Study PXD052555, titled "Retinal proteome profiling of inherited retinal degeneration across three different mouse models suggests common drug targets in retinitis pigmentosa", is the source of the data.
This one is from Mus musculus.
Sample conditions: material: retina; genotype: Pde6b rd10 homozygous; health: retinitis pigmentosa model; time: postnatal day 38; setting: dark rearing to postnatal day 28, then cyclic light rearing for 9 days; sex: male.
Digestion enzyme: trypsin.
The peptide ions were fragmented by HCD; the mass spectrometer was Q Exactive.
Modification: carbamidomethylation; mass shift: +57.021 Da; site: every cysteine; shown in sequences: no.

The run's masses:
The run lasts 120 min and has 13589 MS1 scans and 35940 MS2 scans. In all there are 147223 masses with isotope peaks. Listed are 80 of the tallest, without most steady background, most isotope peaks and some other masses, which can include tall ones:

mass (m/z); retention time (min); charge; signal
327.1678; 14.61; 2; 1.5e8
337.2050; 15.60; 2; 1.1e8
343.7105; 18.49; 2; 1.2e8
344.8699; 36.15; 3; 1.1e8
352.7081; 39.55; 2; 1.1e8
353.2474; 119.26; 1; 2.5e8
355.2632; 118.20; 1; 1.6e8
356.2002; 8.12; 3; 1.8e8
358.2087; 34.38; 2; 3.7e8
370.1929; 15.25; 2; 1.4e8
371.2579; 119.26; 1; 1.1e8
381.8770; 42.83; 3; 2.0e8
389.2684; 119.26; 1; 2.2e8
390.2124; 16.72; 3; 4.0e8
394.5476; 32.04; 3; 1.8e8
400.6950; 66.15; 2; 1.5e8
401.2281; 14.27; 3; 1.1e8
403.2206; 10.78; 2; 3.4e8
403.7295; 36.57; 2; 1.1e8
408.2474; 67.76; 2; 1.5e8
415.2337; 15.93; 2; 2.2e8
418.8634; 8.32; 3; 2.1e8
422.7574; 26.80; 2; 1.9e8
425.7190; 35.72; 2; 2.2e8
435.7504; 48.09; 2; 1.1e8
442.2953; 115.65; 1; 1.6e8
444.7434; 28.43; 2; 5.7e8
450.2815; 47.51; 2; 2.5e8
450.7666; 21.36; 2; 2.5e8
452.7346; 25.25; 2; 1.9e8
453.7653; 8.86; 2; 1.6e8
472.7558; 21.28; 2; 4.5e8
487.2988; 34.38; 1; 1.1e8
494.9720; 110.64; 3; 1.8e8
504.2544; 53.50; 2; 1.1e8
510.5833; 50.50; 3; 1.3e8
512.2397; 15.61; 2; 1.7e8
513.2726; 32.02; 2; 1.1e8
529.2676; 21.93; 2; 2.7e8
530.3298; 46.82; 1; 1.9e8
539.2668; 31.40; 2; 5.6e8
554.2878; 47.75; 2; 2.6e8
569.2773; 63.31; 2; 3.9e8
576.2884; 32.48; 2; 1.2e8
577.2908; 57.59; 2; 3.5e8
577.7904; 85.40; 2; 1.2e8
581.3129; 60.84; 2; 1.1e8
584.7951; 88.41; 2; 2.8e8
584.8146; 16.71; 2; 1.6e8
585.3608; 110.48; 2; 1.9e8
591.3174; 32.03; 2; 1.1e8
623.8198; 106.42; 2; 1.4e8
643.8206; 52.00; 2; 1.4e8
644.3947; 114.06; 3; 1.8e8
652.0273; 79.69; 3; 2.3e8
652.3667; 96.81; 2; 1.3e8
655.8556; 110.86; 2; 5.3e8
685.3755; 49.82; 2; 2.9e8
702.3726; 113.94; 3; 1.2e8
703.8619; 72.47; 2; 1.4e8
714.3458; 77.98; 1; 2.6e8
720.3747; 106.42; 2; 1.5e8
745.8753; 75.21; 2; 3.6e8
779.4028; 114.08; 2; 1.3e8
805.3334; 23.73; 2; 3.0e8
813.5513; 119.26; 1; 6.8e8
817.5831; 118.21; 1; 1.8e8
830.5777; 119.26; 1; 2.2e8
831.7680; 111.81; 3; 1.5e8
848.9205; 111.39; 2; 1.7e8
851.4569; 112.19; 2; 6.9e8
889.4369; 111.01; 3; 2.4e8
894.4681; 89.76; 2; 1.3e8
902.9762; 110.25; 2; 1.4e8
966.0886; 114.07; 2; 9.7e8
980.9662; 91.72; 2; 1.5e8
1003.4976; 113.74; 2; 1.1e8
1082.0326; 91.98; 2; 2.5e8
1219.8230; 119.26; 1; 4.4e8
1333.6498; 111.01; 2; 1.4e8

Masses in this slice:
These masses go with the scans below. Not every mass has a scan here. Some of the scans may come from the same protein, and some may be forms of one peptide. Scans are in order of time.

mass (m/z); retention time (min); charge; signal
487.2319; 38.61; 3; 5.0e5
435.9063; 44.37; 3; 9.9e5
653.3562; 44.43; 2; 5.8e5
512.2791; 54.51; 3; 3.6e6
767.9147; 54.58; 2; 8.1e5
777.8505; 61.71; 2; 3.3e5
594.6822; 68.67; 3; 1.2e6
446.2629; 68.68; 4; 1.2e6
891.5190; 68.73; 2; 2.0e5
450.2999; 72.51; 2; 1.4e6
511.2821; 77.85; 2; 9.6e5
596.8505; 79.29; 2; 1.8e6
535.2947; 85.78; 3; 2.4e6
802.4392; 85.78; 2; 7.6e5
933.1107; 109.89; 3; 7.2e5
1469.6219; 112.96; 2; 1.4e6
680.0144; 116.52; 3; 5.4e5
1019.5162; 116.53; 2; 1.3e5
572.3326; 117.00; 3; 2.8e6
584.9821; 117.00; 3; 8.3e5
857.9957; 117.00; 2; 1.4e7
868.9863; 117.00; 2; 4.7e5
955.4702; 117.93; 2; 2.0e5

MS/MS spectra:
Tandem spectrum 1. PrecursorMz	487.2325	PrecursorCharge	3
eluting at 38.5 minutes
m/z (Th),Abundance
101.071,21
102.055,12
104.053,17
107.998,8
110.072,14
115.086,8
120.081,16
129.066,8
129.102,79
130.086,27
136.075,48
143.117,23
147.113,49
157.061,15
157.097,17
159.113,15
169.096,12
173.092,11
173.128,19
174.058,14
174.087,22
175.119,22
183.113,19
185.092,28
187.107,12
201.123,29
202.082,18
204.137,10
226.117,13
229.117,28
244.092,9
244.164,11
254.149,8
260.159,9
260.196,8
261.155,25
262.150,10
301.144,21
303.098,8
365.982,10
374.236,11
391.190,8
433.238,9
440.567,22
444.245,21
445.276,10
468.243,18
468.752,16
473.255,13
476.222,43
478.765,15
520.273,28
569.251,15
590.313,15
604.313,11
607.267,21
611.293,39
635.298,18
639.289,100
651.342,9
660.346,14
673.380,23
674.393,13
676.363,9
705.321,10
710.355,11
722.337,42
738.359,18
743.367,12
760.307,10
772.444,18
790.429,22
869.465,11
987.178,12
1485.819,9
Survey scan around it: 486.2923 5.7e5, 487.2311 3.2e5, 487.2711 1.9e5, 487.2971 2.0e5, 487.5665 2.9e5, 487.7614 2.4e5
Rank 1: RFDGYVSDSATNK, very strong
From: Long-chain fatty acid transport protein 1 (Slc27a1, Q60714)
Fragment ions: 147.113 y1 | 261.155 y2 | 433.238 y4 | 520.273 y5 | 635.298 y6 | 722.337 y7 | 476.222 b4 | 639.289 b5 | 738.359 b6 | 129.102 y1-H2O | 130.086 y1-NH3 | 173.092 y3-NH3 2+ | 611.293 a5 | 120.081 imm. F | 136.075 imm. Y

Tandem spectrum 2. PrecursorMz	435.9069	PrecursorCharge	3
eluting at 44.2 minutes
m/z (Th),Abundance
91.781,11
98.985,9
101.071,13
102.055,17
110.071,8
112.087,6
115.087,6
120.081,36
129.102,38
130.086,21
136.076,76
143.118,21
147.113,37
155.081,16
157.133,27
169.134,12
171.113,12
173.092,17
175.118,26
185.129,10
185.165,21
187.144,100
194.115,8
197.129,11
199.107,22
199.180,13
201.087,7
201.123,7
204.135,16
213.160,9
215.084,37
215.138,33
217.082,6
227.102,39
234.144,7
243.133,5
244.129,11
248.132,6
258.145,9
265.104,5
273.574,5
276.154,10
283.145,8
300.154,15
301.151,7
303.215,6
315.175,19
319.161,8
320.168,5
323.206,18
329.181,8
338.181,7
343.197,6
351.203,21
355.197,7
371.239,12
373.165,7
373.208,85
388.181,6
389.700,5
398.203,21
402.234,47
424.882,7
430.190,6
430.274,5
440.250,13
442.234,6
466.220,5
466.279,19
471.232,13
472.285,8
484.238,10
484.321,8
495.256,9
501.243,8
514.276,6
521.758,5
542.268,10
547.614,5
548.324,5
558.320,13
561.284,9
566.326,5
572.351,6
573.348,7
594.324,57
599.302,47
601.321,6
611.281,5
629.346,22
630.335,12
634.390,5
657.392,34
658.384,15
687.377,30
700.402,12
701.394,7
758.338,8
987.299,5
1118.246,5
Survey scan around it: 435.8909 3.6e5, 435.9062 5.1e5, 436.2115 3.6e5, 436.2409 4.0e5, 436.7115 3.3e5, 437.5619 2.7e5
Rank 1: KDPGPVIPEPEK, very strong
From: Microtubule-associated protein 6 (Map6, Q7TSJ2)
Fragment ions: 147.113 y1 | 276.154 y2 | 373.208 y3 | 599.302 y5 | 300.154 y5 2+ | 244.129 b2 | 398.203 b4 | 495.256 b5 | 248.132 b5 2+ | 594.324 b6 | 129.102 y1-H2O | 130.086 y1-NH3 | 258.145 y2-H2O | 355.197 y3-H2O | 484.238 y4-H2O | 227.102 b2-NH3 | 566.326 a6 | 351.203 int(PGPV) | 102.055 imm. E

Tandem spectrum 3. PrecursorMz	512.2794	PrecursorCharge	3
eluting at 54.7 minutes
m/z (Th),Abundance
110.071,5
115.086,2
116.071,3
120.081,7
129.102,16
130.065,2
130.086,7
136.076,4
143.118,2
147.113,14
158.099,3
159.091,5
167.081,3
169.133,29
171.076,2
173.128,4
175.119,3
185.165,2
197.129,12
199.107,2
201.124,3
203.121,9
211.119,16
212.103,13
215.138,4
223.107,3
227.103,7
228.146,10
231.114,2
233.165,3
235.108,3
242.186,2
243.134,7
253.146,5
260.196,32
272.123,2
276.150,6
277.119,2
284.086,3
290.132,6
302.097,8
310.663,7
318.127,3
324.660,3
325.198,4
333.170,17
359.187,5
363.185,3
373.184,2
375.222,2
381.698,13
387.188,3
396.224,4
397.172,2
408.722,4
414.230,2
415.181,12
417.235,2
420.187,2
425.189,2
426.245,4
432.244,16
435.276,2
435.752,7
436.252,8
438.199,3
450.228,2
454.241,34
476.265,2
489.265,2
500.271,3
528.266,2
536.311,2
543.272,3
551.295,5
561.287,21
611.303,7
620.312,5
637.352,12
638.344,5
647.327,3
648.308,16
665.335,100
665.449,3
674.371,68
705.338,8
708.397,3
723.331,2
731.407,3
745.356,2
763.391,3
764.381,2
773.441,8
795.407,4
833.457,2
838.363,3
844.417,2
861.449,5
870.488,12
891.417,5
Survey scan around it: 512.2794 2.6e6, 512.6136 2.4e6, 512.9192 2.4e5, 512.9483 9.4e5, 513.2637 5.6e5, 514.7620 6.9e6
Rank 1: ARPEPNPVIEGDLK, very strong
From: NADH dehydrogenase [ubiquinone] 1 alpha subcomplex subunit 8 (Ndufa8, Q9DCJ5)
Fragment ions: 147.113 y1 | 260.196 y2 | 375.222 y3 | 432.244 y4 | 561.287 y5 | 674.371 y6 | 773.441 y7 | 870.488 y8 | 435.752 y8 2+ | 228.146 b2 | 325.198 b3 | 454.241 b4 | 551.295 b5 | 276.150 b5 2+ | 665.335 b6 | 333.170 b6 2+ | 381.698 b7 2+ | 861.449 b8 | 129.102 y1-H2O | 130.086 y1-NH3 | 242.186 y2-H2O | 414.230 y4-H2O | 543.272 y5-H2O | 211.119 b2-NH3 | 647.327 b6-H2O | 648.308 b6-NH3 | 324.660 b6-NH3 2+ | 745.356 b7-NH3 | 373.184 b7-NH3 2+ | 426.245 a4 | 833.457 a8 | 169.133 int(PV-CO) | 197.129 int(PV) | 199.107 int(PE-CO) | 212.103 int(PN) | 215.138 int(IE-CO) | 227.103 int(PE) | 243.134 int(IE) | 284.086 int(EGD-H2O) | 302.097 int(EGD) | 415.181 int(IEGD) | 438.199 int(PEPN) | 611.303 int(PVIEGD) | 436.252 y8 2+ isotope

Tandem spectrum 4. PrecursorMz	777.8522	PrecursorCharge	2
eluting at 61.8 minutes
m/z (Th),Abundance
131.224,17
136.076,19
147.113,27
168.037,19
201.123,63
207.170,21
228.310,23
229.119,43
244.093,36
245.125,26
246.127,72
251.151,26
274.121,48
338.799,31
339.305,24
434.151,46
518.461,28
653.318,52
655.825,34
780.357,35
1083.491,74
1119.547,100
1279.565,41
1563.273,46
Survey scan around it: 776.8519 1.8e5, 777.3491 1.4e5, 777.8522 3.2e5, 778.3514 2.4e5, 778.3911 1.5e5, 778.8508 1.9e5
Rank 1: none found

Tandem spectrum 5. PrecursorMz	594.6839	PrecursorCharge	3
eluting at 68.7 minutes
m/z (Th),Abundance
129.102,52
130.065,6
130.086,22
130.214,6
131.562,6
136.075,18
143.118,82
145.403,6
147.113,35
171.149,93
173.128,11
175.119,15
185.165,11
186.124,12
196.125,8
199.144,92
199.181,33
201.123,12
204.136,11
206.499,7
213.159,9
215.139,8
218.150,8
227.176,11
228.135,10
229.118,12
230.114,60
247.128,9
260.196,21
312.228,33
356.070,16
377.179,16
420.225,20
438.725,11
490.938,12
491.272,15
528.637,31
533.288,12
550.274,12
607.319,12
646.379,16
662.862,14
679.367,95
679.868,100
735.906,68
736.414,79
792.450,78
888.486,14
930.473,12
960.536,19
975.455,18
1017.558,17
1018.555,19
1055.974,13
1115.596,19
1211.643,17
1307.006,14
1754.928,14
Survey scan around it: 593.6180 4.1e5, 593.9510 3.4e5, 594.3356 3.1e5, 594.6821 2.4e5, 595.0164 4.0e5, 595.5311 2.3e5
Rank 1: VVLIGGKPDRVVECIK, strong
From: Heterogeneous nuclear ribonucleoprotein K (Hnrnpk, P61979)
Fragment ions: 147.113 y1 | 260.196 y2 | 420.225 y3 | 1115.596 y9 | 679.367 y12 2+ | 735.906 y13 2+ | 490.938 y13 3+ | 792.450 y14 2+ | 528.637 y14 3+ | 199.144 b2 | 312.228 b3 | 129.102 y1-H2O | 130.086 y1-NH3 | 171.149 a2 | 228.135 int(IGG) | 491.272 y13 3+ isotope | 679.868 y12 2+ isotope | 736.414 y13 2+ isotope

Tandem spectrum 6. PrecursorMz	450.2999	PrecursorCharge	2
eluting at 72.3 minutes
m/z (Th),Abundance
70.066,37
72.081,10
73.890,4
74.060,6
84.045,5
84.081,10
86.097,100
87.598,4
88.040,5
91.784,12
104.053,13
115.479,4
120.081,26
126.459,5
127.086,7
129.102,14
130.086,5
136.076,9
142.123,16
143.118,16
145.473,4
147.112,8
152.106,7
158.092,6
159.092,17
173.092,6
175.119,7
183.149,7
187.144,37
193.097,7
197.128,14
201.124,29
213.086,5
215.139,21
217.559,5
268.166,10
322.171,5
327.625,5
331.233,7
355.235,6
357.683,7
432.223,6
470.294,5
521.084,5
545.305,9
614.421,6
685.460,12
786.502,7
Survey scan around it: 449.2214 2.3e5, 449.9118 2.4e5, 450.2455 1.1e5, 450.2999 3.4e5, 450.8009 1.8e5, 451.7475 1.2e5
Rank 1: LTAAVLLAK, very strong
From: Glucose 1,6-bisphosphate synthase (Pgm2l1, Q8CAA7)
Fragment ions: 147.112 y1 | 331.233 y3 | 614.421 y6 | 685.460 y7 | 786.502 y8 | 215.139 b2 | 129.102 y1-H2O | 130.086 y1-NH3 | 201.124 y2-NH3 | 197.128 b2-H2O | 268.166 b3-H2O | 187.144 a2 | 173.092 int(TA) | 355.235 int(AAVL) | 72.081 imm. V | 74.060 imm. T | 84.081 imm. K-NH3 | 86.097 imm. L/I

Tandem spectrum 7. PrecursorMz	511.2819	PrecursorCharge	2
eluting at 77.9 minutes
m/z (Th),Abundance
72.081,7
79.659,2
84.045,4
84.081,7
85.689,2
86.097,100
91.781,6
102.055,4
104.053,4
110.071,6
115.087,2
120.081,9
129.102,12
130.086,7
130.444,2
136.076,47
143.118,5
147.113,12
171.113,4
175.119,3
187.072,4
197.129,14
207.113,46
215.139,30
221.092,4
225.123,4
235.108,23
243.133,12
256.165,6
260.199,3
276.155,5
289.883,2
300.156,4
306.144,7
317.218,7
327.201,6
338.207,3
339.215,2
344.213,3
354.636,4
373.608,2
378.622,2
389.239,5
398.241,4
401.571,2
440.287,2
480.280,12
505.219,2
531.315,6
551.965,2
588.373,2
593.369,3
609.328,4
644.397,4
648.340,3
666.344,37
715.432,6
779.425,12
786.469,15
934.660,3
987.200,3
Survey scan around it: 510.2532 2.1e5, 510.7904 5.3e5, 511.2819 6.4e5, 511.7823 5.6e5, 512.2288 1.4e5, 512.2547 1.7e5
Rank 1: ELLGEYGLK, very strong
From: Ubiquitin-like protein ISG15 (Isg15, Q64339)
Fragment ions: 147.113 y1 | 260.199 y2 | 317.218 y3 | 480.280 y4 | 609.328 y5 | 666.344 y6 | 779.425 y7 | 243.133 b2 | 129.102 y1-H2O | 130.086 y1-NH3 | 648.340 y6-H2O | 225.123 b2-H2O | 338.207 b3-H2O | 102.055 a1 | 215.139 a2 | 143.118 int(LG-CO) | 171.113 int(LG) | 187.072 int(GE) | 221.092 int(YG) | 300.156 int(LGE) | 84.045 imm. E-H2O | 84.081 imm. K-NH3 | 86.097 imm. L/I | 136.076 imm. Y

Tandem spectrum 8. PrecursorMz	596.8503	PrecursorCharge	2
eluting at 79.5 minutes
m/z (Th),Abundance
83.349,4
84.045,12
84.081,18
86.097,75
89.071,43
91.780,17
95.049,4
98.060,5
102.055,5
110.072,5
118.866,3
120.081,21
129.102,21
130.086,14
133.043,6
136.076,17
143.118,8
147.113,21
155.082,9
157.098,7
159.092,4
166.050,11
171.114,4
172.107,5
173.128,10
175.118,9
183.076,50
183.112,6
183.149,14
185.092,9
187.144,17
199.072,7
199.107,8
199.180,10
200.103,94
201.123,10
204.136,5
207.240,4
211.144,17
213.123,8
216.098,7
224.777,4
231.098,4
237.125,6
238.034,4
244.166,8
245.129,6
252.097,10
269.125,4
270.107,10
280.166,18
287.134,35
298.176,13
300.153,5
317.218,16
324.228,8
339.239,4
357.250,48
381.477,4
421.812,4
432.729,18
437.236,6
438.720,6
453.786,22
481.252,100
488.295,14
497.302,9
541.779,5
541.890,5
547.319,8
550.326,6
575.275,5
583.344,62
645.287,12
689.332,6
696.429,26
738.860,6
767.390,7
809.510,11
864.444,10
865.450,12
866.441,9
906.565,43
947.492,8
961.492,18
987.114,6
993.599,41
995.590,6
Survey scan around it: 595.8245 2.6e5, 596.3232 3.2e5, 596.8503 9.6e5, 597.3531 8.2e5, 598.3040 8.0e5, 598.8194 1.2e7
Rank 1: AQSPLLPEPLK, very strong
From: Microtubule-associated protein 6 (Map6, Q7TSJ2)
Fragment ions: 147.113 y1 | 357.250 y3 | 583.344 y5 | 696.429 y6 | 809.510 y7 | 906.565 y8 | 453.786 y8 2+ | 993.599 y9 | 497.302 y9 2+ | 200.103 b2 | 287.134 b3 | 129.102 y1-H2O | 130.086 y1-NH3 | 339.239 y3-H2O | 488.295 y9-H2O 2+ | 183.076 b2-NH3 | 269.125 b3-H2O | 270.107 b3-NH3 | 172.107 a2 | 157.098 int(SP-CO) | 183.149 int(PL-CO) | 185.092 int(SP) | 211.144 int(PL) | 216.098 int(QS) | 280.166 int(SPL-H2O) | 298.176 int(SPL) | 324.228 int(PLL) | 437.236 int(LPEP) | 550.326 int(PLLPE) | 84.045 imm. E-H2O | 84.081 imm. K-NH3 | 86.097 imm. L/I | 102.055 imm. E

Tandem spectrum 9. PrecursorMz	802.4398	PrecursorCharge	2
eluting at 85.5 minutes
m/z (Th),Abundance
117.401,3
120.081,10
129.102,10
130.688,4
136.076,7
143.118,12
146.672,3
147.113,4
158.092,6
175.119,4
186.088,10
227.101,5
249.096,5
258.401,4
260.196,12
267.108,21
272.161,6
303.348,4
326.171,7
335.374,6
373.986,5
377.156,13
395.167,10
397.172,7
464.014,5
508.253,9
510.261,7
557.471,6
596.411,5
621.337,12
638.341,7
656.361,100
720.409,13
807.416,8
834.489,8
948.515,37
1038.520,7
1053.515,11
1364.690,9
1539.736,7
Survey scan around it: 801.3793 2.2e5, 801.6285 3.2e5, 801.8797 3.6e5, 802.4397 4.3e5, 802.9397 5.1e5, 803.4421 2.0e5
Rank 1: HEQILVLDPPSDLK, very strong
From: Vesicle-associated membrane protein-associated protein A (Vapa, Q9WV55)
Fragment ions: 147.113 y1 | 260.196 y2 | 656.361 y6 | 267.108 b2 | 395.167 b3 | 508.253 b4 | 621.337 b5 | 720.409 b6 | 948.515 b8 | 129.102 y1-H2O | 249.096 b2-H2O | 377.156 b3-H2O | 326.171 int(LDP) | 397.172 int(DPPS)

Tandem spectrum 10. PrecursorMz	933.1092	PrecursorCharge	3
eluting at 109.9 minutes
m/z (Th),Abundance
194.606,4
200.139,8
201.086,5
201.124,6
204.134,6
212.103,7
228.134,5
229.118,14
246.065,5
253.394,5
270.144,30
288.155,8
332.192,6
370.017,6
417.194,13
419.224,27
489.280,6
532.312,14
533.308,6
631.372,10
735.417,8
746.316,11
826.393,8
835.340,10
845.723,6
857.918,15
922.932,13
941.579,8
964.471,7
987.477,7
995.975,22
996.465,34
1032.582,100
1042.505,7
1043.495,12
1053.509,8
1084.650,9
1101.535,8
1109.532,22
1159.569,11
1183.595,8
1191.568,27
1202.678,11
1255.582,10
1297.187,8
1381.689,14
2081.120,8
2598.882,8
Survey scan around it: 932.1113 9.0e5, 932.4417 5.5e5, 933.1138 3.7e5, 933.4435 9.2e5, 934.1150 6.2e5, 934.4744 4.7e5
Rank 1: STVEYNIFEGM[Oxidation]ECHGSPLVVISQGK, strong
From: Dihydropyrimidinase-related protein 1 (Crmp1, P97427)
Fragment ions: 204.134 y2 | 332.192 y3 | 419.224 y4 | 532.312 y5 | 631.372 y6 | 1084.650 y11 | 857.918 y16 2+ | 995.975 y18 2+ | 1109.532 y20 2+ | 1255.582 y22 2+ | 288.155 b3 | 417.194 b4 | 987.477 y18-NH3 2+ | 1043.495 y19-H2O 2+ | 270.144 b3-H2O
Likely interfering peptide: AEYEGDGIPTVFVSVAGR (2+), giving 201.086 b2 | 489.280 y5 | 735.417 y7 | 835.340 b8 | 1032.582 y10

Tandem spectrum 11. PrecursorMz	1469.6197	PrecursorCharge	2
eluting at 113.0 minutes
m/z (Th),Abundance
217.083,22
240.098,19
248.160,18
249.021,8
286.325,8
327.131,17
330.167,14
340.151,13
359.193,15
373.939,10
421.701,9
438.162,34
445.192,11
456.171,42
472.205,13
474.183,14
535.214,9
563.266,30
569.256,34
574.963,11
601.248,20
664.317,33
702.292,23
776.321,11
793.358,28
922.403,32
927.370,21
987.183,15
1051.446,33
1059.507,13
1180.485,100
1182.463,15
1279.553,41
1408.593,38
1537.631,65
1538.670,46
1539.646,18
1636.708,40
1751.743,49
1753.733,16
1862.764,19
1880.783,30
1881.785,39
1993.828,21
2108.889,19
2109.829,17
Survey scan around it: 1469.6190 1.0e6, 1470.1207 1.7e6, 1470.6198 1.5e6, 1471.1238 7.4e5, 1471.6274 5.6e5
Rank 1: EQSELDQDLEDVEEVEEEETGEETK, very strong
From: Nucleosome assembly protein 1-like 1 (Nap1l1, P28656)
Fragment ions: 248.160 y2 | 563.266 y5 | 664.317 y6 | 793.358 y7 | 922.403 y8 | 1051.446 y9 | 1180.485 y10 | 1279.553 y11 | 1408.593 y12 | 1537.631 y13 | 1636.708 y14 | 1751.743 y15 | 1880.783 y16 | 2108.889 y18 | 474.183 b4 | 702.292 b6 | 359.193 y3-H2O | 776.321 y7-NH3 | 1862.764 y16-H2O | 240.098 b2-H2O | 327.131 b3-H2O | 456.171 b4-H2O | 569.256 b5-H2O | 927.370 b8-H2O | 217.083 int(SE) | 330.167 int(SEL) | 445.192 int(SELD) | 472.205 int(LDQD) | 1881.785 y16 isotope

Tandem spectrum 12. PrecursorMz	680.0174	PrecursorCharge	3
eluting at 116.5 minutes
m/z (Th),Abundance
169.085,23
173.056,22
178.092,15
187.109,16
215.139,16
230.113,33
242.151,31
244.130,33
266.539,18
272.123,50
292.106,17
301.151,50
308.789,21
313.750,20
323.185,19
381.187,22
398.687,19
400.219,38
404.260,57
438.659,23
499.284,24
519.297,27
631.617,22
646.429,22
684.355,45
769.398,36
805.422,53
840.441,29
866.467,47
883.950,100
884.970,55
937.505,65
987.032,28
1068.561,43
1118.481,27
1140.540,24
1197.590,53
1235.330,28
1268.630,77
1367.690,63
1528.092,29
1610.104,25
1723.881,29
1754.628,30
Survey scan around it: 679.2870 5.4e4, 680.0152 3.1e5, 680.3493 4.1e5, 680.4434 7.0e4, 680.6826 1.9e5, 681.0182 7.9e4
Rank 1: DGVSAAAVVAEMASFLDTRK, very strong
From: Glucose 1,6-bisphosphate synthase (Pgm2l1, Q8CAA7)
Fragment ions: 404.260 y3 | 519.297 y4 | 866.467 y7 | 937.505 y8 | 1068.561 y9 | 1197.590 y10 | 1268.630 y11 | 1367.690 y12 | 684.355 y12 2+ | 769.398 y14 2+ | 840.441 y16 2+ | 883.950 y17 2+ | 173.056 b2 | 272.123 b3 | 244.130 a3 | 187.109 int(VS) | 230.113 int(SAA) | 242.151 int(AAV) | 301.151 int(SAAA)

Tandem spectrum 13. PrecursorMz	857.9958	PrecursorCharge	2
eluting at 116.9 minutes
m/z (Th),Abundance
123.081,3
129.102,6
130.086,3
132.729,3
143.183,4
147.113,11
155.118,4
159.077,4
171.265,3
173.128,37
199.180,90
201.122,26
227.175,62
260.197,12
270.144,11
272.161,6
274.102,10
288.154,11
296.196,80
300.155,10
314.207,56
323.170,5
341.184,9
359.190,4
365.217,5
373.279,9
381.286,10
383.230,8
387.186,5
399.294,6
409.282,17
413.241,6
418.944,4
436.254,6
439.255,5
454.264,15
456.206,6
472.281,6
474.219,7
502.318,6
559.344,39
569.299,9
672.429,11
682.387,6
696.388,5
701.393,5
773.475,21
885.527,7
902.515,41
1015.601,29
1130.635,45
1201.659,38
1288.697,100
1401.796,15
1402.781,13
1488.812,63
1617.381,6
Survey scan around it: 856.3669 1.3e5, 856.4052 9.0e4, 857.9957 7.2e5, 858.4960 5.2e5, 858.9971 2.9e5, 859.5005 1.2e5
Rank 1: ILSISADIETIGEILK, very strong
From: Heterogeneous nuclear ribonucleoprotein K (Hnrnpk, P61979)
Fragment ions: 147.113 y1 | 260.197 y2 | 373.279 y3 | 502.318 y4 | 559.344 y5 | 672.429 y6 | 773.475 y7 | 902.515 y8 | 1015.601 y9 | 1130.635 y10 | 1201.659 y11 | 1288.697 y12 | 1401.796 y13 | 701.393 y13 2+ | 1488.812 y14 | 227.175 b2 | 314.207 b3 | 129.102 y1-H2O | 130.086 y1-NH3 | 296.196 b3-H2O | 409.282 b4-H2O | 199.180 a2 | 159.077 int(SA) | 173.128 int(LS-CO) | 201.122 int(LS) | 270.144 int(SIS-H2O) | 272.161 int(ISA) | 274.102 int(SAD) | 288.154 int(SIS) | 300.155 int(ADI) | 359.190 int(SISA) | 387.186 int(ISAD) | 413.241 int(IGEI)

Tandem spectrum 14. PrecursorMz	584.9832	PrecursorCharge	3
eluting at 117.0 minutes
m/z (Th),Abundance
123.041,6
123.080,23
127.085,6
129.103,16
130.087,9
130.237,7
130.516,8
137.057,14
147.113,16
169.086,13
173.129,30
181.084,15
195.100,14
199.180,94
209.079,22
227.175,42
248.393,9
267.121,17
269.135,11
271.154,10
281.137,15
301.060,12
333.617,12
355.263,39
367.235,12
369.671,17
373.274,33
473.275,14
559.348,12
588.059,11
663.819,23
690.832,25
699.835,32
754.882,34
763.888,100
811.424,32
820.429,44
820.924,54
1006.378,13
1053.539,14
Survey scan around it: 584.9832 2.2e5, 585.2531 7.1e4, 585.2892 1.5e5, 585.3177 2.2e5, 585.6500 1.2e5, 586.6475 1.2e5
Rank 1: ILSISADIETIGEILK with a calcium ion in place of two protons (+37.947 Da); the site is not settled, weak
From: Heterogeneous nuclear ribonucleoprotein K (Hnrnpk, P61979), if the peptide is right
Fragment ions: 147.113 y1 | 373.274 y3 | 811.424 y7 | 1053.539 y9 | 663.819 y12 2+ | 763.888 y14 2+ | 820.429 y15 2+ | 227.175 b2 | 129.103 y1-H2O | 130.087 y1-NH3 | 754.882 y14-H2O 2+ | 199.180 a2 | 820.924 y15 2+ isotope

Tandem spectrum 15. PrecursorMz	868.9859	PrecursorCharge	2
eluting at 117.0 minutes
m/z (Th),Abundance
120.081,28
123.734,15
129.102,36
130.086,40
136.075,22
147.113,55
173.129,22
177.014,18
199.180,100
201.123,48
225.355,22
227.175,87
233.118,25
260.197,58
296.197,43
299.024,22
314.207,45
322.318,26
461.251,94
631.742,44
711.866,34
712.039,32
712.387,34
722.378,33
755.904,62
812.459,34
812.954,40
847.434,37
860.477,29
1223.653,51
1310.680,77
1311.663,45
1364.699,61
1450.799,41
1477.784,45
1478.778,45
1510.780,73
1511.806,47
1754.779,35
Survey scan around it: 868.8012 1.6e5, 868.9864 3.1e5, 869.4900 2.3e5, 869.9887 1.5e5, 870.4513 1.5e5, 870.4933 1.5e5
Compared with scan 13, this peptide measures about 21.98 Da heavier. The peaks in common include that scan's b2, b3, y1 and y2. Shifted by that mass, divided by the ion's charge: scan 13's y11 to 1223.653, y12 to 1310.680, y13 2+ to 712.387, y14 to 1510.780.
Rank 1: ILSISADIETIGEILK and a sodium ion in place of a proton (+21.982 Da), position not fixed by the fragments, strong
From: Heterogeneous nuclear ribonucleoprotein K (Hnrnpk, P61979)
Fragment ions: 147.113 y1 | 260.197 y2 | 1223.653 y11 | 1310.680 y12 | 712.387 y13 2+ | 1510.780 y14 | 755.904 y14 2+ | 812.459 y15 2+ | 227.175 b2 | 314.207 b3 | 722.378 b7 | 1364.699 b13 | 1477.784 b14 | 129.102 y1-H2O | 130.086 y1-NH3 | 296.197 b3-H2O | 199.180 a2 | 860.477 prec-NH3 2+ | 173.129 int(LS-CO) | 201.123 int(LS) | 812.954 y15 2+ isotope | 1478.778 b14 isotope

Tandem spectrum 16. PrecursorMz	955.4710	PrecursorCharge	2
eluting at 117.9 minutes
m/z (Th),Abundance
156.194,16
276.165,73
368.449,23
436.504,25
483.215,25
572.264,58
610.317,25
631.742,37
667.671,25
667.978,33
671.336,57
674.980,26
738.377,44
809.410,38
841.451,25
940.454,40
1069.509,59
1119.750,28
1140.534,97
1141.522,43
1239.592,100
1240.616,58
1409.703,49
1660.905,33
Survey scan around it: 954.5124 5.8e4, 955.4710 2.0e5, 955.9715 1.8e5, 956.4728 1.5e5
Against scan 12, the neutral mass is about 128.10 Da lighter. Moved by the same mass: scan 12's y3 to 276.165 (y2 here), y7 to 738.377 (y6 here), y8 to 809.410 (y7 here), y9 to 940.454 (y8 here), y10 to 1069.509 (y9 here).
Rank 1: DGVSAAAVVAEMASFLDTR, very strong
From: Glucose 1,6-bisphosphate synthase (Pgm2l1, Q8CAA7)
Fragment ions: 276.165 y2 | 738.377 y6 | 809.410 y7 | 940.454 y8 | 1069.509 y9 | 1140.534 y10 | 1239.592 y11 | 1409.703 y13 | 572.264 b7 | 671.336 b8 | 841.451 b10 | 483.215 b6-H2O

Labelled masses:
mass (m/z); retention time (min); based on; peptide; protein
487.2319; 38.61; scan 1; RFDGYVSDSATNK; Slc27a1
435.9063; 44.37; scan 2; KDPGPVIPEPEK; Map6
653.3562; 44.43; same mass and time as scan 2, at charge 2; KDPGPVIPEPEK; Map6
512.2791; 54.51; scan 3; ARPEPNPVIEGDLK; Ndufa8
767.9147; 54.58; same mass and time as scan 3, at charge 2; ARPEPNPVIEGDLK; Ndufa8
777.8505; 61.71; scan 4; unknown; -
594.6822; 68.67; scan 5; VVLIGGKPDRVVECIK; Hnrnpk
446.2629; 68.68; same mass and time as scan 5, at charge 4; VVLIGGKPDRVVECIK; Hnrnpk
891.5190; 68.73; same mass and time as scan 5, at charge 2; VVLIGGKPDRVVECIK; Hnrnpk
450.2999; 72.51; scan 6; LTAAVLLAK; Pgm2l1
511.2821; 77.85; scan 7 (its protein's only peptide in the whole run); ELLGEYGLK; Isg15 (rests on one peptide)
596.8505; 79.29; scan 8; AQSPLLPEPLK; Map6
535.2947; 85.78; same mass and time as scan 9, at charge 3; HEQILVLDPPSDLK; Vapa
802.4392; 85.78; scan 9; HEQILVLDPPSDLK; Vapa
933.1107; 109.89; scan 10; STVEYNIFEGM[Oxidation]ECHGSPLVVISQGK; Crmp1
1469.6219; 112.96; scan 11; EQSELDQDLEDVEEVEEEETGEETK; Nap1l1
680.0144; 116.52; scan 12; DGVSAAAVVAEMASFLDTRK; Pgm2l1
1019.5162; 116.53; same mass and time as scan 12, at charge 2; DGVSAAAVVAEMASFLDTRK; Pgm2l1
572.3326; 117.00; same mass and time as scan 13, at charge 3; ILSISADIETIGEILK; Hnrnpk
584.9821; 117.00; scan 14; ILSISADIETIGEILK and a calcium ion in place of two protons (+37.947 Da), position not fixed by the fragments (only a guess); Hnrnpk, if the peptide is right
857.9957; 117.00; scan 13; ILSISADIETIGEILK; Hnrnpk
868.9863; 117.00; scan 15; ILSISADIETIGEILK with a sodium ion in place of a proton (+21.982 Da); the site is not settled; Hnrnpk
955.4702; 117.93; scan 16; DGVSAAAVVAEMASFLDTR; Pgm2l1

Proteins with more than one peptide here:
- Scans 2 and 8: 2 peptides of Microtubule-associated protein 6 (Map6, Q7TSJ2). These scans cover residues 685-695 and 717-728 of its 906 residues.
- Scans 5, 13 and 15: 2 peptides of Heterogeneous nuclear ribonucleoprotein K (Hnrnpk, P61979). These scans cover residues 87-102 and 192-207 of its 463 residues. Scan 14 may belong here too.
- Scans 6, 12 and 16: 3 peptides of Glucose 1,6-bisphosphate synthase (Pgm2l1, Q8CAA7). These scans cover residues 133-141 and 448-467 of its 621 residues.